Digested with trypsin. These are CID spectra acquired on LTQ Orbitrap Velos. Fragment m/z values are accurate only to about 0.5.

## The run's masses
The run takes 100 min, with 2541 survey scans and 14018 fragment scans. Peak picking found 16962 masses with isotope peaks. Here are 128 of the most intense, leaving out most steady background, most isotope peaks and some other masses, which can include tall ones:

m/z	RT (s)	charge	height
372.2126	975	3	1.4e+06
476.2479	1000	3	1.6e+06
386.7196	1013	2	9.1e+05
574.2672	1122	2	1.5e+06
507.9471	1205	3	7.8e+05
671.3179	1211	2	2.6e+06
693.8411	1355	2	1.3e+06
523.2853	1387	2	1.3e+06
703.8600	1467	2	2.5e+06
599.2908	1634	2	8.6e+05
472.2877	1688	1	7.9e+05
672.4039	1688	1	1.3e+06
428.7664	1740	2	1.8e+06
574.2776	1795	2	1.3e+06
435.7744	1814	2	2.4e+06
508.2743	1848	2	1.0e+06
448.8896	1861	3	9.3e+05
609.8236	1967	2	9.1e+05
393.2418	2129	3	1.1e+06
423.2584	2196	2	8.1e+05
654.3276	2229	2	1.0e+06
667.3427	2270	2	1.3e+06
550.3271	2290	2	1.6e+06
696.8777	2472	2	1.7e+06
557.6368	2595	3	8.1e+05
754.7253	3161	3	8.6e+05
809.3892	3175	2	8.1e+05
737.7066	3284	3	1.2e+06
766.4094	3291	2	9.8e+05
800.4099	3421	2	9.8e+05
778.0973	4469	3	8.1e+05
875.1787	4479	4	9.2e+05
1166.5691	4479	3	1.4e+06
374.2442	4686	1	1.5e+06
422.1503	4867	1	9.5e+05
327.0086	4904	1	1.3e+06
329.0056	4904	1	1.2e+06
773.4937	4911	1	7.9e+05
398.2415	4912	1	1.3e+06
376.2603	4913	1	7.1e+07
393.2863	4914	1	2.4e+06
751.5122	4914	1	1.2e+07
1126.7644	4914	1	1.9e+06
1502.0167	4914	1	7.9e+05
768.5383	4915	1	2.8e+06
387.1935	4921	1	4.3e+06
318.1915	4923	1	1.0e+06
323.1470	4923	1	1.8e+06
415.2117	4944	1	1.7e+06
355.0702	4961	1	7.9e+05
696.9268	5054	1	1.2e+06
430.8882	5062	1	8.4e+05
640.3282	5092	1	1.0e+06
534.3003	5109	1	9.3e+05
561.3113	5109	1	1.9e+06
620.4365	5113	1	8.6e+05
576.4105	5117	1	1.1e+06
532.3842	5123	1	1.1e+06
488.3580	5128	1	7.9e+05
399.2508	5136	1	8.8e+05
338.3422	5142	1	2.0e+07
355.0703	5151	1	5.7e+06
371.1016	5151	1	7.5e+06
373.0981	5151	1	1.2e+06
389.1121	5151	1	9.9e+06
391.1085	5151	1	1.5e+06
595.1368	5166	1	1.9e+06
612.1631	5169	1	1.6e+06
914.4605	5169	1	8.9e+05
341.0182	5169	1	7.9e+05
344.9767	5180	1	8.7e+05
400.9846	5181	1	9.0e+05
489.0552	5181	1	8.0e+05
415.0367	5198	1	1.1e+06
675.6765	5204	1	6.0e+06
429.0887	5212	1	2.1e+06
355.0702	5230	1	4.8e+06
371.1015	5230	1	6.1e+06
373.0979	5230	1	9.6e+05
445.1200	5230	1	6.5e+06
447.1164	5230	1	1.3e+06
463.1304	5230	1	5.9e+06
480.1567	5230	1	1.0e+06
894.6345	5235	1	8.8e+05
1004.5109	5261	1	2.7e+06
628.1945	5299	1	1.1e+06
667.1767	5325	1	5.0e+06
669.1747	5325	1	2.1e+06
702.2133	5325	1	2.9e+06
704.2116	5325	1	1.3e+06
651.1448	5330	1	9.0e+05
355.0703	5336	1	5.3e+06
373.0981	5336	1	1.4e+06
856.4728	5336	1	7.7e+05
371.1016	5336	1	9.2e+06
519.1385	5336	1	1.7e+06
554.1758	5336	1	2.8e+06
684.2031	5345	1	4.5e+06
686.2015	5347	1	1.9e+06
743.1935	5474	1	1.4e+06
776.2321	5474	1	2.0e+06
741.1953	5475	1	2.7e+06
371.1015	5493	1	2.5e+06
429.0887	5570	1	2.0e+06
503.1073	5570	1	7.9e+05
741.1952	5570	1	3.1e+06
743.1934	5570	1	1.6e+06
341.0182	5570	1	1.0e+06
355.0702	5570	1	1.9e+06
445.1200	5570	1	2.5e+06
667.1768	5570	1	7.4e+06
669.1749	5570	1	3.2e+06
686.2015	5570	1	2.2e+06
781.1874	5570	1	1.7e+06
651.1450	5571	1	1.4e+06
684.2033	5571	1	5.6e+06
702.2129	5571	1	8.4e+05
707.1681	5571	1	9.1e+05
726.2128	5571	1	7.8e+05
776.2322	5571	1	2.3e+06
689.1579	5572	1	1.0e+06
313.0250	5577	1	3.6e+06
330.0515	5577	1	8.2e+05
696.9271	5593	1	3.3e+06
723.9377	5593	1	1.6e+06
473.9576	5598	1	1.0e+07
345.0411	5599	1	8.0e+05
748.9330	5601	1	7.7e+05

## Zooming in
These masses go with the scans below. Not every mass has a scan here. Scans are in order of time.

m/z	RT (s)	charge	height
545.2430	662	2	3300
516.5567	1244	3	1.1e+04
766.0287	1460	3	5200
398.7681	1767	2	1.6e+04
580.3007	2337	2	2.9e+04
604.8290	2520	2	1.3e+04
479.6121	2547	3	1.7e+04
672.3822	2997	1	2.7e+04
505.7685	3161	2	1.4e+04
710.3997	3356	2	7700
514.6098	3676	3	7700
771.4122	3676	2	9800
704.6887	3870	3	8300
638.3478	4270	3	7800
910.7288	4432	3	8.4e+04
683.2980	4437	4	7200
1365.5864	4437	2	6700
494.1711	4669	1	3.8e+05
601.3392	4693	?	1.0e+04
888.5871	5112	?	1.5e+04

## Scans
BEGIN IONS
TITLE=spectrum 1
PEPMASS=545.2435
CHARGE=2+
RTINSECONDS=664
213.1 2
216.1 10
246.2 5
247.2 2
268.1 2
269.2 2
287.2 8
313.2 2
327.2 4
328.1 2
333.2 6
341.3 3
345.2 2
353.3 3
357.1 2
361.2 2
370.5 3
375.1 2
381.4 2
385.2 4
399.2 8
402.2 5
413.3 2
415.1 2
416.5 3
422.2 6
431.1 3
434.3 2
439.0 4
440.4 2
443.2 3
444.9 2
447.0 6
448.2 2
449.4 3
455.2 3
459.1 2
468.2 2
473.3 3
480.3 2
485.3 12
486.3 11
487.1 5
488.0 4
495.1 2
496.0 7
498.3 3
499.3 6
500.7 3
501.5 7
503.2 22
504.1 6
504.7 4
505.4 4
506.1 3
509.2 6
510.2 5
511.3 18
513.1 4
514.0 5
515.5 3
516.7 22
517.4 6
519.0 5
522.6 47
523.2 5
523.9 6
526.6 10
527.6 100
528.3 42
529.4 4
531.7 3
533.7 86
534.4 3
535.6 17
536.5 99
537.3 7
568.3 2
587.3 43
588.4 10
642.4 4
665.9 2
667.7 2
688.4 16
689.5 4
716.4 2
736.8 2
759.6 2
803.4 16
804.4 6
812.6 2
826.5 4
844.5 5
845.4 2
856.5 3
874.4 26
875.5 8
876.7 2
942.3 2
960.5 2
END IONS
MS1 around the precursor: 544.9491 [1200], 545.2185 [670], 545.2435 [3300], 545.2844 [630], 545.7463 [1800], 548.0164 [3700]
Rank 1: TNADTPEDAR
Assignment confidence: 99%
Assignments:
536.5 precursor-H2O 2+
587.3 y(5)
874.4 y(8)
503.2 b(5)
688.4 y(6)
803.4 y(7)
485.3 b(5)-H2O
588.4 y(5) isotope
216.1 b(2)
875.5 y(8) isotope
287.2 b(3)
504.1 b(5) isotope
804.4 y(7) isotope
246.2 y(2)
402.2 b(4)
844.5 b(8)
385.2 b(4)-NH3
826.5 b(8)-H2O
689.5 y(6) isotope
473.3 y(4)-NH3
856.5 y(8)-H2O
845.4 b(8) isotope
361.2 y(3)

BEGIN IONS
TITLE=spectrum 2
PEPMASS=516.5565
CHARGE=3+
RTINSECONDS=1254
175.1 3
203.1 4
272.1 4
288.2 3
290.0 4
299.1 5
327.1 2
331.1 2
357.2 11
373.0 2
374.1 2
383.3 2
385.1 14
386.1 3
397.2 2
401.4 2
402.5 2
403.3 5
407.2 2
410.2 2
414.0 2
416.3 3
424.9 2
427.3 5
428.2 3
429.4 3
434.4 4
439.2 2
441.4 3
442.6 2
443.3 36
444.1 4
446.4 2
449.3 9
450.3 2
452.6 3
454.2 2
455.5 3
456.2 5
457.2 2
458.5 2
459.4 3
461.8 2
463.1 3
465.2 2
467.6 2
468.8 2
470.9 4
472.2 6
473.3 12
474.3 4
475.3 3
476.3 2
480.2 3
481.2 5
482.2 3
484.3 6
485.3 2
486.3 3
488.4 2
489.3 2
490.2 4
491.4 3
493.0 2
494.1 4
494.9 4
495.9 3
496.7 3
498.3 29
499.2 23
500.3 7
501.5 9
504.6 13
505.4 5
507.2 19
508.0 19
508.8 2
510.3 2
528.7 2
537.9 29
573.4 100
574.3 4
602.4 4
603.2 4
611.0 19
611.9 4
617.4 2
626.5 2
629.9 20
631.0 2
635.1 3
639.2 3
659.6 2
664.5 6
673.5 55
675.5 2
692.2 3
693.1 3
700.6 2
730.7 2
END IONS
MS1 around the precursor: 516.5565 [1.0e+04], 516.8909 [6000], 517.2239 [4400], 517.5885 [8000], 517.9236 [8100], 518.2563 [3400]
Rank 1: SDSLAESNPM(ox)MGHR
Assignment confidence: 90%
Competing matches: SDSLAESNPMM(ox)GHR 5%
Assignments, taking the likeliest candidate:
573.4 y(10) 2+
673.5 y(12) 2+
537.9 y(9) 2+
629.9 y(11) 2+
385.1 b(4)-H2O
473.3 y(8) 2+
449.3 y(12) 3+
203.1 b(2)
290.0 b(3)
386.1 b(4)-H2O isotope

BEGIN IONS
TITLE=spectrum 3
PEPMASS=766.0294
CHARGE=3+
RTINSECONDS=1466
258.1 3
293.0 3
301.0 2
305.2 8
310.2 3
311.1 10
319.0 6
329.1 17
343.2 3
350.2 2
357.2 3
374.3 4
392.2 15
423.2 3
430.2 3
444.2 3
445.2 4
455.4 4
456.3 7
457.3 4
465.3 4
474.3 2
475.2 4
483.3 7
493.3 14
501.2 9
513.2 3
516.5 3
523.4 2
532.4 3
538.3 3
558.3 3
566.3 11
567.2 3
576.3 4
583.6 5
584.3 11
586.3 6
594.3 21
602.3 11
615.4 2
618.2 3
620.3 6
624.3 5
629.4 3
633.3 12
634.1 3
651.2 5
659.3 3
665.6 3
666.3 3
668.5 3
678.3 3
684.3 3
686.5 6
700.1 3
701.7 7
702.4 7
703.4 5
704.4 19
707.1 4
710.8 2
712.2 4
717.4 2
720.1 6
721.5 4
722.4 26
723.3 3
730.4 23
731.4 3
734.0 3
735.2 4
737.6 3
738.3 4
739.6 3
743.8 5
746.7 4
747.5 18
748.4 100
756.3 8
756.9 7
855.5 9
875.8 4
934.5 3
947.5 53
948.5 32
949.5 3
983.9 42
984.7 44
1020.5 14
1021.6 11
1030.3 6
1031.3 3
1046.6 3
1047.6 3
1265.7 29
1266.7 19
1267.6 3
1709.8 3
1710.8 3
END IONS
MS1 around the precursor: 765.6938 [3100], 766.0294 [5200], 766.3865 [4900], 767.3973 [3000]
Rank 1: no reliable match

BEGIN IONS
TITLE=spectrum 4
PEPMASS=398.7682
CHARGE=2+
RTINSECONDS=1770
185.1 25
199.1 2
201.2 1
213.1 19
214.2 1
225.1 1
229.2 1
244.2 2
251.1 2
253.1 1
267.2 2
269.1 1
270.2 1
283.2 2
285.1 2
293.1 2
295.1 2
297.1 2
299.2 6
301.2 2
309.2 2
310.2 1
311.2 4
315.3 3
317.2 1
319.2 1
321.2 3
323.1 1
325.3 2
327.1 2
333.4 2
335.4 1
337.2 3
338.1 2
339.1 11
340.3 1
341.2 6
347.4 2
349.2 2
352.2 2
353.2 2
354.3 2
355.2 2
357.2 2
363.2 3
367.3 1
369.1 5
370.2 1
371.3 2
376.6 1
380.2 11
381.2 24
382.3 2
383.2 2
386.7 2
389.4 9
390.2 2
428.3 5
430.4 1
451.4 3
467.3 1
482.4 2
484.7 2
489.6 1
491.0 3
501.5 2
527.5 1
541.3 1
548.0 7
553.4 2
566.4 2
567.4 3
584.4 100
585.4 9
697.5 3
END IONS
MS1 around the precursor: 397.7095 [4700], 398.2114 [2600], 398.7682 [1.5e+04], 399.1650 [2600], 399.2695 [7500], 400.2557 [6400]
Rank 1: VIGVLAPK
Assignment confidence: 99%
Assignments:
584.4 y(6)
185.1 a(2)
213.1 b(2)
585.4 y(6) isotope
428.3 y(4)
697.5 y(7)
567.4 y(6)-NH3
315.3 y(3)
482.4 b(5)

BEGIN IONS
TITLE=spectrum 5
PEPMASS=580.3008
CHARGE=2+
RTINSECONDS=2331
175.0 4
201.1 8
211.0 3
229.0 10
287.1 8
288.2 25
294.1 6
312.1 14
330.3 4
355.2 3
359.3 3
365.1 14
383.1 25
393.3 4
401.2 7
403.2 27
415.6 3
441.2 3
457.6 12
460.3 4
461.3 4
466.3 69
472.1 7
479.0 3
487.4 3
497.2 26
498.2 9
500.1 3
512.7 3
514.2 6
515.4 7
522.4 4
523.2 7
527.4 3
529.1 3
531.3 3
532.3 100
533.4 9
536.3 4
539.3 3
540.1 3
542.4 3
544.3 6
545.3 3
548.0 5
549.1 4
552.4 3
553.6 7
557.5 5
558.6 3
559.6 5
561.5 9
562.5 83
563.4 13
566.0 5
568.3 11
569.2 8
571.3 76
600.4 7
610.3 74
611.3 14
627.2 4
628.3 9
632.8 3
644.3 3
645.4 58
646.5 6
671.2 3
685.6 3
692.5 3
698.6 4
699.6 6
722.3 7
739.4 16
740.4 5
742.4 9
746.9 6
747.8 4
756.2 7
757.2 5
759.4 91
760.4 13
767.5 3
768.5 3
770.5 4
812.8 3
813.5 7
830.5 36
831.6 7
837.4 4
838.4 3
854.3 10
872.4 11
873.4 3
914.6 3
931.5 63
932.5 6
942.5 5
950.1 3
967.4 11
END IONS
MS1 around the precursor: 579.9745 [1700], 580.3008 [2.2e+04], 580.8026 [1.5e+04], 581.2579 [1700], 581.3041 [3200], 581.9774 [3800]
Rank 1: EVTANIEDLR
Assignment confidence: 99%
Assignments:
532.3 y(4)
759.4 y(6)
571.3 precursor-H2O 2+
610.3 b(6)-H2O
466.3 y(8) 2+
931.5 y(8)
645.4 y(5)
830.5 y(7)
403.2 y(3)
497.2 b(5)-H2O
288.2 y(2)
383.1 b(4)-H2O
739.4 b(7)-H2O
312.1 b(3)-H2O
760.4 y(6) isotope
967.4 b(9)-H2O
872.4 b(8)
854.3 b(8)-H2O
628.3 b(6)
533.4 y(4) isotope
742.4 y(6)-NH3
201.1 a(2)
813.5 y(7)-NH3
401.2 b(4)
831.6 y(7) isotope
932.5 y(8) isotope
646.5 y(5) isotope
175.0 y(1)
873.4 b(8) isotope

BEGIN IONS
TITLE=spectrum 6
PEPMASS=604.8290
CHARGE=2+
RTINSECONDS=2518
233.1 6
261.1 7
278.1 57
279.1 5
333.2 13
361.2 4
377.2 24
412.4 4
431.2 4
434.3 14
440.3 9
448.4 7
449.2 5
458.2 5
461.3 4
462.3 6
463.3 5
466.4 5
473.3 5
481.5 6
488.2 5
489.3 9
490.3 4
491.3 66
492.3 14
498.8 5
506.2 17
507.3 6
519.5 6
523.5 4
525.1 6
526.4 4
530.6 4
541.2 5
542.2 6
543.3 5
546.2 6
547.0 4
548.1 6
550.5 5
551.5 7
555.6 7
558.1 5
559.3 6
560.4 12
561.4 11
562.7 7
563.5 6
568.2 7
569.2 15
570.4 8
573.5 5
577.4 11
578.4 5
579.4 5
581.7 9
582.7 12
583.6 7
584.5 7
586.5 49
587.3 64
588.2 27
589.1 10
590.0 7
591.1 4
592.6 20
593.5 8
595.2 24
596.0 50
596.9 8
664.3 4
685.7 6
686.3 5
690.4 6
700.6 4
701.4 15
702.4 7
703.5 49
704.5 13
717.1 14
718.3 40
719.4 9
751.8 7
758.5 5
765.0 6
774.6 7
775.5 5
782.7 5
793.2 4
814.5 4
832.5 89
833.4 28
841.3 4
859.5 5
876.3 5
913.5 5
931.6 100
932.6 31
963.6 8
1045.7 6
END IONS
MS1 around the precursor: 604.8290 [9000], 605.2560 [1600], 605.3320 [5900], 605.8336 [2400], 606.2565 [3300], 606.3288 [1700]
Rank 1: YNVEVLGTSVK
Assignment confidence: 99%
Assignments:
931.6 y(9)
832.5 y(8)
491.3 y(5)
587.3 b(5)-H2O or y(6)-NH3
278.1 b(2)
596.0 precursor-H2O 2+
703.5 y(7)
718.3 b(6)
932.6 y(9) isotope
833.4 y(8) isotope
377.2 b(3)
506.2 b(4)
701.4 b(6)-NH3
434.3 y(4)
492.3 y(5) isotope
333.2 y(3)
704.5 y(7) isotope
719.4 b(6) isotope
489.3 b(4)-NH3
963.6 b(9)
702.4 b(6)-NH3 isotope
261.1 b(2)-NH3
690.4 a(6)
507.3 b(4) isotope
758.5 b(7)-NH3
913.5 y(9)-H2O
473.3 y(5)-H2O
488.2 b(4)-H2O
814.5 y(8)-H2O

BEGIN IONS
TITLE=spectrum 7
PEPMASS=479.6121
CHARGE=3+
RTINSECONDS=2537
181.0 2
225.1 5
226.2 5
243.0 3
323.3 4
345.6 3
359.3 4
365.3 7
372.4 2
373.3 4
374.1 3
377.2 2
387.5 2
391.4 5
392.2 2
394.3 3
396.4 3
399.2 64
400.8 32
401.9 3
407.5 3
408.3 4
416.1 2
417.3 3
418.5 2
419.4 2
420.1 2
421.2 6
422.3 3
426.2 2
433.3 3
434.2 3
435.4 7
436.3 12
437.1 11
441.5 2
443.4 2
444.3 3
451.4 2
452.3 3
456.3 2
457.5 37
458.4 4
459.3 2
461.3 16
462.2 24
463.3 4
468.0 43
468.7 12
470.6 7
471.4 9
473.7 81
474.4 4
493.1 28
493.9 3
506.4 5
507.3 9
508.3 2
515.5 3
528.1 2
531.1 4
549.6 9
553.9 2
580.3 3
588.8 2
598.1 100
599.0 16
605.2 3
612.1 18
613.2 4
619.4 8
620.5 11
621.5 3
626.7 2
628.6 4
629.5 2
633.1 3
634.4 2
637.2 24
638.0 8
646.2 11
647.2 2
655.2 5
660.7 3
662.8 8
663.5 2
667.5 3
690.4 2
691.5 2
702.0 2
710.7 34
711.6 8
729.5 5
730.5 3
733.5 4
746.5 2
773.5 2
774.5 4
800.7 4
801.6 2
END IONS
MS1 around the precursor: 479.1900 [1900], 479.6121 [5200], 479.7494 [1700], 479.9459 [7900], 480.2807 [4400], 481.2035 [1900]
Rank 1: QNPLAIATLRPDK
Assignment confidence: 99%
Assignments:
598.1 y(11) 2+
473.7 precursor-H2O 3+
399.2 y(11) 3+
457.5 y(8) 2+
400.8 y(7) 2+
493.1 y(9) 2+
637.2 b(6) or b(12)-H2O 2+
462.2 b(9) 2+
436.3 b(4)-NH3
646.2 b(12) 2+ or y(12)-H2O 2+
507.3 b(5)-NH3
549.6 y(10) 2+
619.4 b(6)-H2O
729.5 y(6)
359.3 y(3)
243.0 b(2)
730.5 y(6) isotope
508.3 b(5)-NH3 isotope

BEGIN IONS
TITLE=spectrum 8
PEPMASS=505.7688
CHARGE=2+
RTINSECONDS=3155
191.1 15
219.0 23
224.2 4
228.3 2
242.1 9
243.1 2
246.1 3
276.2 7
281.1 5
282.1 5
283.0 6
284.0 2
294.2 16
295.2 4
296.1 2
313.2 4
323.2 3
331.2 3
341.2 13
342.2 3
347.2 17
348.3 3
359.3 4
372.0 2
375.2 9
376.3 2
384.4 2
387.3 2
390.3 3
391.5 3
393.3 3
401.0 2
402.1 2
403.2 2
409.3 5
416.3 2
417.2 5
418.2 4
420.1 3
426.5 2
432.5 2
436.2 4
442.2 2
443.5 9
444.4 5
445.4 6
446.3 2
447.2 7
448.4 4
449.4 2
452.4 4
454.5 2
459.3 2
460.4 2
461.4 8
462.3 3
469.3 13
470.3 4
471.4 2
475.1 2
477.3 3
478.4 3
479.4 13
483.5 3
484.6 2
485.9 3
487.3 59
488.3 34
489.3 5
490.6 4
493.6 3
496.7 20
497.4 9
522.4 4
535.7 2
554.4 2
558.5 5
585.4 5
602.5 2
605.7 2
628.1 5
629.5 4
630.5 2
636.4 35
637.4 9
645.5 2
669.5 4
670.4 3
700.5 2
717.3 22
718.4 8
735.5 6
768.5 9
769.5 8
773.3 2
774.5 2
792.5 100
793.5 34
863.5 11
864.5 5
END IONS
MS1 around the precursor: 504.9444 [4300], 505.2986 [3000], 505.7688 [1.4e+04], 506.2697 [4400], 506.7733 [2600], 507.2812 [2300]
Rank 1: FAGVNLDFK
Assignment confidence: 99%
Assignments:
792.5 y(7)
636.4 y(5)
793.5 y(7) isotope
219.0 b(2)
717.3 b(7)
496.7 precursor-H2O 2+
347.2 a(4)
294.2 y(2)
191.1 a(2)
863.5 y(8)
637.4 y(5) isotope
375.2 b(4)
735.5 y(6)
489.3 b(5)
409.3 y(3)
376.3 b(4) isotope

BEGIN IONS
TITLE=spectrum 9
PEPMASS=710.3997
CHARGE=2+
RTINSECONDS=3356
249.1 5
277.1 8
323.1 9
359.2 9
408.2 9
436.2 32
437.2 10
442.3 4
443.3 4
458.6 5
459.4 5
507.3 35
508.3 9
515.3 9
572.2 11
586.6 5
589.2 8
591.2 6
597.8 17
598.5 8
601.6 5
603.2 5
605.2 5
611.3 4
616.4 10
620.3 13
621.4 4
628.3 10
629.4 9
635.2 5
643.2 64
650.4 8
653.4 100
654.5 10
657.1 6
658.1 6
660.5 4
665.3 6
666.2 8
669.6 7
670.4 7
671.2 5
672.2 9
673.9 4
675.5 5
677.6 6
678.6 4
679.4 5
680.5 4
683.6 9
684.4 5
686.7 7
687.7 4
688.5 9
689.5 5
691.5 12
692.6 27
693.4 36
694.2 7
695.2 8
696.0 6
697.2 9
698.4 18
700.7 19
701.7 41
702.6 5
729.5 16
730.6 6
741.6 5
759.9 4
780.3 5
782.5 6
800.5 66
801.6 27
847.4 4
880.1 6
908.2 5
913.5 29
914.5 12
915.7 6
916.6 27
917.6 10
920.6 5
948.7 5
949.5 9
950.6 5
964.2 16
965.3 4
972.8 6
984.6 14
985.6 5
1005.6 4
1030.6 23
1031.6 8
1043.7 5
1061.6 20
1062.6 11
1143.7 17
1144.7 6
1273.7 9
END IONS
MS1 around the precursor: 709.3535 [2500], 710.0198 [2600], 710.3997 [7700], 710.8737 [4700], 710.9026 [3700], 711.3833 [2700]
Relative to scan 7, the neutral mass is about 17.03 Da lighter. Shared peaks include that scan's y(3), y(6) and y(11) 2+.
Rank 1: (pyro)-QNPLAIATLRPDK
Assignment confidence: 99%
Assignments:
800.5 y(7)
701.7 precursor-H2O 2+
507.3 b(5)
436.2 b(4)
913.5 y(8)
801.6 y(7) isotope
1061.6 b(10)
597.8 y(11) 2+
729.5 y(6)
984.6 y(9)
620.3 b(6)
914.5 y(8) isotope
691.5 b(7)
1062.6 b(10) isotope
628.3 y(5)
437.2 b(4) isotope
515.3 y(4)
359.2 y(3)
323.1 b(3)
408.2 a(4)
508.3 b(5) isotope
1273.7 b(12)
782.5 y(7)-H2O
730.6 y(6) isotope
985.6 y(9) isotope
1043.7 b(10)-H2O
621.4 b(6) isotope

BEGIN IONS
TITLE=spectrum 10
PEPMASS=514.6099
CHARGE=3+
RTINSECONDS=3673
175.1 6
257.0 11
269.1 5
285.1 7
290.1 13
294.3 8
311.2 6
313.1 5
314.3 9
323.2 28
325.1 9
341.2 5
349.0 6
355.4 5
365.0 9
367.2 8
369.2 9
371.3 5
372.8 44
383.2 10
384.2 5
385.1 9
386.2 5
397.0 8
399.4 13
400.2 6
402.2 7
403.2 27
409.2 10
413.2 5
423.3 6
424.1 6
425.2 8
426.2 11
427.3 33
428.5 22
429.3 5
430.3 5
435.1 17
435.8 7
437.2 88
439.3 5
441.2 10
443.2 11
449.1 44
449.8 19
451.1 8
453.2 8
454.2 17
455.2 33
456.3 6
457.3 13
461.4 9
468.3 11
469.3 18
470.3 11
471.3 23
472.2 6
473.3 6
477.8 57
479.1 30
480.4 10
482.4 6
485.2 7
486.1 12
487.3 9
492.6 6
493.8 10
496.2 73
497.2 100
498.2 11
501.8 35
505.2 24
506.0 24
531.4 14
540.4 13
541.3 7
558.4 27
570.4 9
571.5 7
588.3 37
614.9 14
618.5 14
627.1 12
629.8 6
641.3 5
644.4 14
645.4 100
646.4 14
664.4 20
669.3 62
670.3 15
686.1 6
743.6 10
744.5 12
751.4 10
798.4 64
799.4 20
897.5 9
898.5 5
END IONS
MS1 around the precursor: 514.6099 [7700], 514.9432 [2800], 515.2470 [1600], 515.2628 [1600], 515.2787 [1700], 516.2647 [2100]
Rank 1: VDVILEEVGGQLDR
Assignment confidence: 99%
Assignments:
497.2 b(10)-H2O 2+
645.4 y(6)
437.2 y(8) 2+
798.4 b(7)
669.3 b(6)
477.8 b(9) 2+
372.8 y(7) 2+
449.1 b(8) 2+
588.3 y(5)
501.8 y(9) 2+
427.3 b(4)
323.2 y(6) 2+
558.4 y(10) 2+
403.2 y(3)
664.4 y(12) 2+
799.4 b(7) isotope
670.3 b(6) isotope
646.4 y(6) isotope
614.9 y(11) 2+
531.4 y(4)
540.4 b(5)
290.1 y(2)
627.1 b(12) 2+
409.2 b(4)-H2O
897.5 b(8)
570.4 b(11) 2+
175.1 y(1)
898.5 b(8) isotope

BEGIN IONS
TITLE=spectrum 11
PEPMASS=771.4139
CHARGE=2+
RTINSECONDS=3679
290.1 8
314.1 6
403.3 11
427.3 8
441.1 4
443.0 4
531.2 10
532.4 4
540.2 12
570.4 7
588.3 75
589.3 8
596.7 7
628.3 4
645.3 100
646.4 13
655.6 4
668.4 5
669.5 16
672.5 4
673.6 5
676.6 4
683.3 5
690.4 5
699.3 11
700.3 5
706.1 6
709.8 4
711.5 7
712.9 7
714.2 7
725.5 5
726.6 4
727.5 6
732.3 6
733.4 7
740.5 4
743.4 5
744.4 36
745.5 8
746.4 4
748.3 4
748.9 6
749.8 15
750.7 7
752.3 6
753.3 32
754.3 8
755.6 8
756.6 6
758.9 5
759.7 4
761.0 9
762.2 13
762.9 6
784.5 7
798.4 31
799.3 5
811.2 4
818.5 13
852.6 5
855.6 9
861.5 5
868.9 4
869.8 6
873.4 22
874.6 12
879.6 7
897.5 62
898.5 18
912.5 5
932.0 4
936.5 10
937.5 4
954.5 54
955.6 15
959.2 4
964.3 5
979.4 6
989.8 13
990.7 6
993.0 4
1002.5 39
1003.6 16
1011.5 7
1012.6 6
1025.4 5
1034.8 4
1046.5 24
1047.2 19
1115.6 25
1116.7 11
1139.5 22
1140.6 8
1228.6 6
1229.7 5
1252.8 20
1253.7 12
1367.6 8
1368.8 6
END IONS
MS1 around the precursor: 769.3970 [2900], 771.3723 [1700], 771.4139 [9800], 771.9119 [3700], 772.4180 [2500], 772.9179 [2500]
The same neutral mass as scan 10, in a different charge state and at about the same time. Recurring here: that scan's b(6), b(7), b(8), y(2), y(3), y(4), y(5) and y(6).
Rank 1: VDVILEEVGGQLDR
Assignment confidence: 99%
Assignments:
645.3 y(6)
588.3 y(5)
897.5 b(8)
954.5 b(9)
1002.5 y(9)
744.4 y(7)
798.4 b(7)
1115.6 y(10)
873.4 y(8)
1139.5 b(11)
1252.8 b(12)
898.5 b(8) isotope
1003.6 y(9) isotope
669.5 b(6)
955.6 b(9) isotope
762.2 precursor-H2O 2+
646.4 y(6) isotope
1253.7 b(12) isotope
540.2 b(5)
403.3 y(3)
1116.7 y(10) isotope
531.2 y(4)
936.5 b(9)-H2O
589.3 y(5) isotope
427.3 b(4)
745.5 y(7) isotope
290.1 y(2)
1367.6 b(13)
1140.6 b(11) isotope
1011.5 b(10)
1228.6 y(11)
314.1 b(3)
1368.8 b(13) isotope
799.3 b(7) isotope
1229.7 y(11) isotope
628.3 y(6)-NH3
532.4 y(4) isotope
937.5 b(9)-H2O isotope

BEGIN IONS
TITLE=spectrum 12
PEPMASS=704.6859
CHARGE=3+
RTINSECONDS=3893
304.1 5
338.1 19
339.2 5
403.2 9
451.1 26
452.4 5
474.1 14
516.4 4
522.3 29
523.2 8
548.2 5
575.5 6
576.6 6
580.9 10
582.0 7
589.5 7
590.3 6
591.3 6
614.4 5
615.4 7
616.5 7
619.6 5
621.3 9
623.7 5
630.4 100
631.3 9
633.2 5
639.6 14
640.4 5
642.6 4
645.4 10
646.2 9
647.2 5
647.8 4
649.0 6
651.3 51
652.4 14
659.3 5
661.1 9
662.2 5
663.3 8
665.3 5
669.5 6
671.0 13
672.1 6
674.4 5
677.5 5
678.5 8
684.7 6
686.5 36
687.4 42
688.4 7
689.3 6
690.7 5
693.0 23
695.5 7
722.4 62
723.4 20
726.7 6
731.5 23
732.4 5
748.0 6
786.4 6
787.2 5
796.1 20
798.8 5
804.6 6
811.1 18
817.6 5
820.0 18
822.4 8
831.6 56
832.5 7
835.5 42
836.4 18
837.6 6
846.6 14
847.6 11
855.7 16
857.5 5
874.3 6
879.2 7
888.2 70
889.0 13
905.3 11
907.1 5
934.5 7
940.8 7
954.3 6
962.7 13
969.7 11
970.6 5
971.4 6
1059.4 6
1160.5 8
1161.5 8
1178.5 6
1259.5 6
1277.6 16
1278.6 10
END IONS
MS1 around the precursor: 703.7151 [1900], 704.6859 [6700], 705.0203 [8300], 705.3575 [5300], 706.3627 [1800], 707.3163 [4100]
Rank 1: TSDVAGDGTTTATVLAEAIYR
Assignment confidence: 99%
Assignments:
630.4 b(14)-H2O 2+
888.2 b(19) 2+
722.4 y(6)
831.6 b(18) 2+
651.3 y(5)
835.5 y(7)
522.3 y(4)
451.1 y(3)
731.5 b(16) 2+
796.1 b(17) 2+
723.4 y(6) isotope
338.1 y(2)
811.1 y(16)-H2O 2+
820.0 y(16) 2+
836.4 y(7) isotope
1277.6 b(14)
855.7 y(17) 2+
846.6 y(17)-H2O 2+
474.1 b(5)
652.4 y(5) isotope
639.6 b(14) 2+
962.7 y(19) 2+
969.7 b(20) 2+
905.3 b(10) or y(18) 2+
1278.6 b(14) isotope
580.9 b(13)-H2O 2+
403.2 b(4)
1160.5 b(13)-H2O
523.2 y(4) isotope
934.5 y(8)
1259.5 b(14)-H2O
1059.4 b(12)-H2O
1178.5 b(13)
304.1 b(3)

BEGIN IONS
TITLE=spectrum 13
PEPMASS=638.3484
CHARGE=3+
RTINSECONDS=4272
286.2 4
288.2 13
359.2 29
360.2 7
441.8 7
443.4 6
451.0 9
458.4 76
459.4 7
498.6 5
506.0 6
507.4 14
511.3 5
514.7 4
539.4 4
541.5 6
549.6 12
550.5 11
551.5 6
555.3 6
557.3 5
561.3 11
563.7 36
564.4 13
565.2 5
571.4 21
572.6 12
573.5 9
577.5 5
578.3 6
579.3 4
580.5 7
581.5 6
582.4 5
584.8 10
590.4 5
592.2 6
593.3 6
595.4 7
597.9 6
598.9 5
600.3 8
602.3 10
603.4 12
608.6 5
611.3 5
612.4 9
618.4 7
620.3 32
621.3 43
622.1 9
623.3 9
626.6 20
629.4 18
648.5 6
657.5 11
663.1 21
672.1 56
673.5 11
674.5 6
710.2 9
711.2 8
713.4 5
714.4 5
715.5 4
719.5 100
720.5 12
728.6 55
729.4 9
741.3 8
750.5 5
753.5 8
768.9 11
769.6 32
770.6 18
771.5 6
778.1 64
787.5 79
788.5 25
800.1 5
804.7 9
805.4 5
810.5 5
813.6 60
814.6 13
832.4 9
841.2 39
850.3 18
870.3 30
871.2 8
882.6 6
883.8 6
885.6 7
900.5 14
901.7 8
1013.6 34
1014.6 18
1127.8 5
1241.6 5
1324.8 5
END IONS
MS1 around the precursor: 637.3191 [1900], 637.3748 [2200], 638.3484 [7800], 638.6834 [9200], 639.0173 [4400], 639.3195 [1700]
Rank 1: TLAENAGLDQIDTLVALR
Assignment confidence: 99%
Assignments:
719.5 b(14)-H2O 2+
787.5 y(7)
458.4 y(4)
778.1 b(15) 2+
813.6 b(16) 2+
672.1 b(13) 2+
728.6 b(14) 2+
621.3 b(12) 2+
563.7 b(11) 2+
1013.6 b(10)
870.3 b(17) 2+
359.2 y(3)
788.5 y(7) isotope
663.1 b(13)-H2O 2+
571.4 y(5)
850.3 y(16) 2+
1014.6 b(10) isotope
900.5 y(8)
507.4 b(10) 2+
288.2 y(2)
768.9 b(15)-H2O 2+
657.5 y(12) 2+
451.0 y(8) 2+
612.4 b(12)-H2O 2+
753.5 b(8)-NH3
600.3 b(6)
459.4 y(4) isotope
360.2 y(3) isotope
885.6 b(9)
882.6 y(8)-H2O
443.4 b(9) 2+
511.3 b(5)-H2O
1241.6 b(12)
286.2 b(3)

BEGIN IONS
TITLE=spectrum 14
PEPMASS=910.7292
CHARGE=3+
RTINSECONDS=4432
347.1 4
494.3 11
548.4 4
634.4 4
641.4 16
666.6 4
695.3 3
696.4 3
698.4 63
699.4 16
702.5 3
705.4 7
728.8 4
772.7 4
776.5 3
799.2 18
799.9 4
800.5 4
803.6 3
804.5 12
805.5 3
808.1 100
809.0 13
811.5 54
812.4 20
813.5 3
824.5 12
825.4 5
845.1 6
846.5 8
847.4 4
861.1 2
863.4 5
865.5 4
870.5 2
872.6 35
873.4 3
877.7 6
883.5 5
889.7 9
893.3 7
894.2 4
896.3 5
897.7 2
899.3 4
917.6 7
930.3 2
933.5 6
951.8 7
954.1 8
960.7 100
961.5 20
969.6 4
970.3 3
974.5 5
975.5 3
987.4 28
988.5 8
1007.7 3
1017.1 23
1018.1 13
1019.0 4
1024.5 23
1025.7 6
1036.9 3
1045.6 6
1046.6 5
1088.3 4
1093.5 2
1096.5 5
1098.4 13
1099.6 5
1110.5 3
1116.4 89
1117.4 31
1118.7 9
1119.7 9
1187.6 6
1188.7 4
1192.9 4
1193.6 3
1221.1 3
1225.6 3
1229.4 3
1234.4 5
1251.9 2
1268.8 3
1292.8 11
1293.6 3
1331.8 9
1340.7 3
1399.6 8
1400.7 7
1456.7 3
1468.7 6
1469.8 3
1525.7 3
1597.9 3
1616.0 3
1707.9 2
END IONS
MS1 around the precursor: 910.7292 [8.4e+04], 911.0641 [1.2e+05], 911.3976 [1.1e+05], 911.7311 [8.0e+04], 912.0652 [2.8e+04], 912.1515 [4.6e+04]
Rank 1: VM(ox)ADDFEYEPWGSYNVIGFM(ox)AEK
Assignment confidence: 99%
Assignments:
960.7 b(16) 2+
808.1 y(14) 2+
1116.4 b(9)
698.4 y(6)
811.5 y(7)
872.6 y(15) 2+
1117.4 b(9) isotope
987.4 b(8)
1017.1 b(17) 2+
1024.5 y(9)
812.4 y(7) isotope
699.4 y(6) isotope
641.4 y(5)
1098.4 b(9)-H2O
824.5 b(7)
494.3 y(4)
1292.8 b(22) 2+
1331.8 y(12)
1399.6 b(11)
954.1 y(16) 2+
988.5 b(8) isotope
1400.7 b(11) isotope
1025.7 y(9) isotope
1045.6 b(18) 2+
1187.6 y(10)
825.4 b(7) isotope
728.8 b(12) 2+
1188.7 y(10) isotope
548.4 b(5)
1525.7 b(13)-H2O
695.3 b(6)
1456.7 b(12)

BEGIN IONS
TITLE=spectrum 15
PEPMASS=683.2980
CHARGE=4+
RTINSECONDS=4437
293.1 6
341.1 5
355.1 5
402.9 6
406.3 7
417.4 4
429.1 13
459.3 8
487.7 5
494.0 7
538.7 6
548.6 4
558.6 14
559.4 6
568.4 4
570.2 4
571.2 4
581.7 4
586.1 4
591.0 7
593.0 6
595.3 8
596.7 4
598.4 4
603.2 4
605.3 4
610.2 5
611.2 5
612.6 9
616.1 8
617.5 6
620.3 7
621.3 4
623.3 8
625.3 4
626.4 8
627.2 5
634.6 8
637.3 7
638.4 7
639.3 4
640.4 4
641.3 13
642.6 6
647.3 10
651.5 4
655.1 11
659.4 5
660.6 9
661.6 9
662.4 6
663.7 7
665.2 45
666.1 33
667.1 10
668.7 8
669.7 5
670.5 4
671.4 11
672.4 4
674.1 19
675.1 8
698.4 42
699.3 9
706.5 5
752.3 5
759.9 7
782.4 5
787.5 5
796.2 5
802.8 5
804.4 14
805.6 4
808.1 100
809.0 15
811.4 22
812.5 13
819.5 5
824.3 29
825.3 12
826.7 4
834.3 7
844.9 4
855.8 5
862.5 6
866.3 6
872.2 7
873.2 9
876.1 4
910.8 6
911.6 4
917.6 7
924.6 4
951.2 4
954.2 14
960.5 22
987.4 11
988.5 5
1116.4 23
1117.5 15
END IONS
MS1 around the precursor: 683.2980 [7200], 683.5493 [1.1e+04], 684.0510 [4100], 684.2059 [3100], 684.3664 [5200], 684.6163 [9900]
The same neutral mass as scan 14, in a different charge state and at about the same time. The peaks in common include that scan's b(8), b(9), b(16) 2+, y(5), y(6), y(7), y(14) 2+ and y(16) 2+.
Rank 1: VM(ox)ADDFEYEPWGSYNVIGFM(ox)AEK
Assignment confidence: 99%
Assignments:
808.1 y(14) 2+
698.4 y(6)
824.3 b(7)
1116.4 b(9)
811.4 y(7)
960.5 b(16) 2+
1117.5 b(9) isotope
954.2 y(16) 2+
812.5 y(7) isotope
641.3 y(5)
825.3 b(7) isotope
987.4 b(8)
699.3 y(6) isotope
988.5 b(8) isotope

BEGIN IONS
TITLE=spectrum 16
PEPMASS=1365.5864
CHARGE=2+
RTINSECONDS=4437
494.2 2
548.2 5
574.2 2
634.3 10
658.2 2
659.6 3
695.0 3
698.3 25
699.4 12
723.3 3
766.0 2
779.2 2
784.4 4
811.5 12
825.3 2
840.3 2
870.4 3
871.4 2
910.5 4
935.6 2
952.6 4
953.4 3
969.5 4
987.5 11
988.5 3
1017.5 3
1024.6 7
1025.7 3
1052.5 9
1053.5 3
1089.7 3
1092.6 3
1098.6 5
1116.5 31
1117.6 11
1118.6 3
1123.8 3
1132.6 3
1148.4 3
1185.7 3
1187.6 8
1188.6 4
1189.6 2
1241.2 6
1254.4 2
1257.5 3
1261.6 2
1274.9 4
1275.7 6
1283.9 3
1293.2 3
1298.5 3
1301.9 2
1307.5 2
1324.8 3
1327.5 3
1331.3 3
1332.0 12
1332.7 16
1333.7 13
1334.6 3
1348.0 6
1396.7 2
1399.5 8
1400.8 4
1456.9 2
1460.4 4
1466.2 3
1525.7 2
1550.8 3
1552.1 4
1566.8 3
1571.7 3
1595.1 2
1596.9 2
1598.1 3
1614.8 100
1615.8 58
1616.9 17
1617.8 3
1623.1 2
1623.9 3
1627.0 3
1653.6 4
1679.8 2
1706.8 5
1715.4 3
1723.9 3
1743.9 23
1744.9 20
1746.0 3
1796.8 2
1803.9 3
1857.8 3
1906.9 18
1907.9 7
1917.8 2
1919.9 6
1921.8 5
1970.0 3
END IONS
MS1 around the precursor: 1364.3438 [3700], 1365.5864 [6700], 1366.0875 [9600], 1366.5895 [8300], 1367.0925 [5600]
Same neutral mass as scan 15, at another charge and at about the same time. Shared peaks include that scan's b(8), b(9), y(6) and y(7).
Rank 1: VM(ox)ADDFEYEPWGSYNVIGFM(ox)AEK
Assignment confidence: 99%
Assignments:
1614.8 y(14)
1615.8 y(14) isotope
1116.5 b(9)
698.3 y(6)
1743.9 y(15)
1744.9 y(15) isotope
1906.9 y(16)
699.4 y(6) isotope
811.5 y(7)
1117.6 b(9) isotope
987.5 b(8)
1399.5 b(11)
1187.6 y(10)
1907.9 y(16) isotope
1024.6 y(9)
1919.9 b(16)
548.2 b(5)
1706.8 b(14)
1098.6 b(9)-H2O
910.5 y(8)
1188.6 y(10) isotope
969.5 b(8)-H2O
988.5 b(8) isotope
1025.7 y(9) isotope
1525.7 b(13)-H2O
1596.9 y(14)-H2O

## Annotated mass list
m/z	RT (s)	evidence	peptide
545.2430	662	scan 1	TNADTPEDAR
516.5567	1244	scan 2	SDSLAESNPM(ox)MGHR (site uncertain)
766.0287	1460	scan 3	unknown
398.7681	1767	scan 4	VIGVLAPK
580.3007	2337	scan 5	EVTANIEDLR
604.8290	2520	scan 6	YNVEVLGTSVK
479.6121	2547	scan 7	QNPLAIATLRPDK
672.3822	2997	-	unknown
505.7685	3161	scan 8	FAGVNLDFK
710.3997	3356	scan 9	(pyro)-QNPLAIATLRPDK
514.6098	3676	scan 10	VDVILEEVGGQLDR
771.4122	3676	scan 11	VDVILEEVGGQLDR
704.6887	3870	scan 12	TSDVAGDGTTTATVLAEAIYR
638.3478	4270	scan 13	TLAENAGLDQIDTLVALR
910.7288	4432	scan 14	VM(ox)ADDFEYEPWGSYNVIGFM(ox)AEK
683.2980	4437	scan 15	VM(ox)ADDFEYEPWGSYNVIGFM(ox)AEK
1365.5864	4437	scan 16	VM(ox)ADDFEYEPWGSYNVIGFM(ox)AEK
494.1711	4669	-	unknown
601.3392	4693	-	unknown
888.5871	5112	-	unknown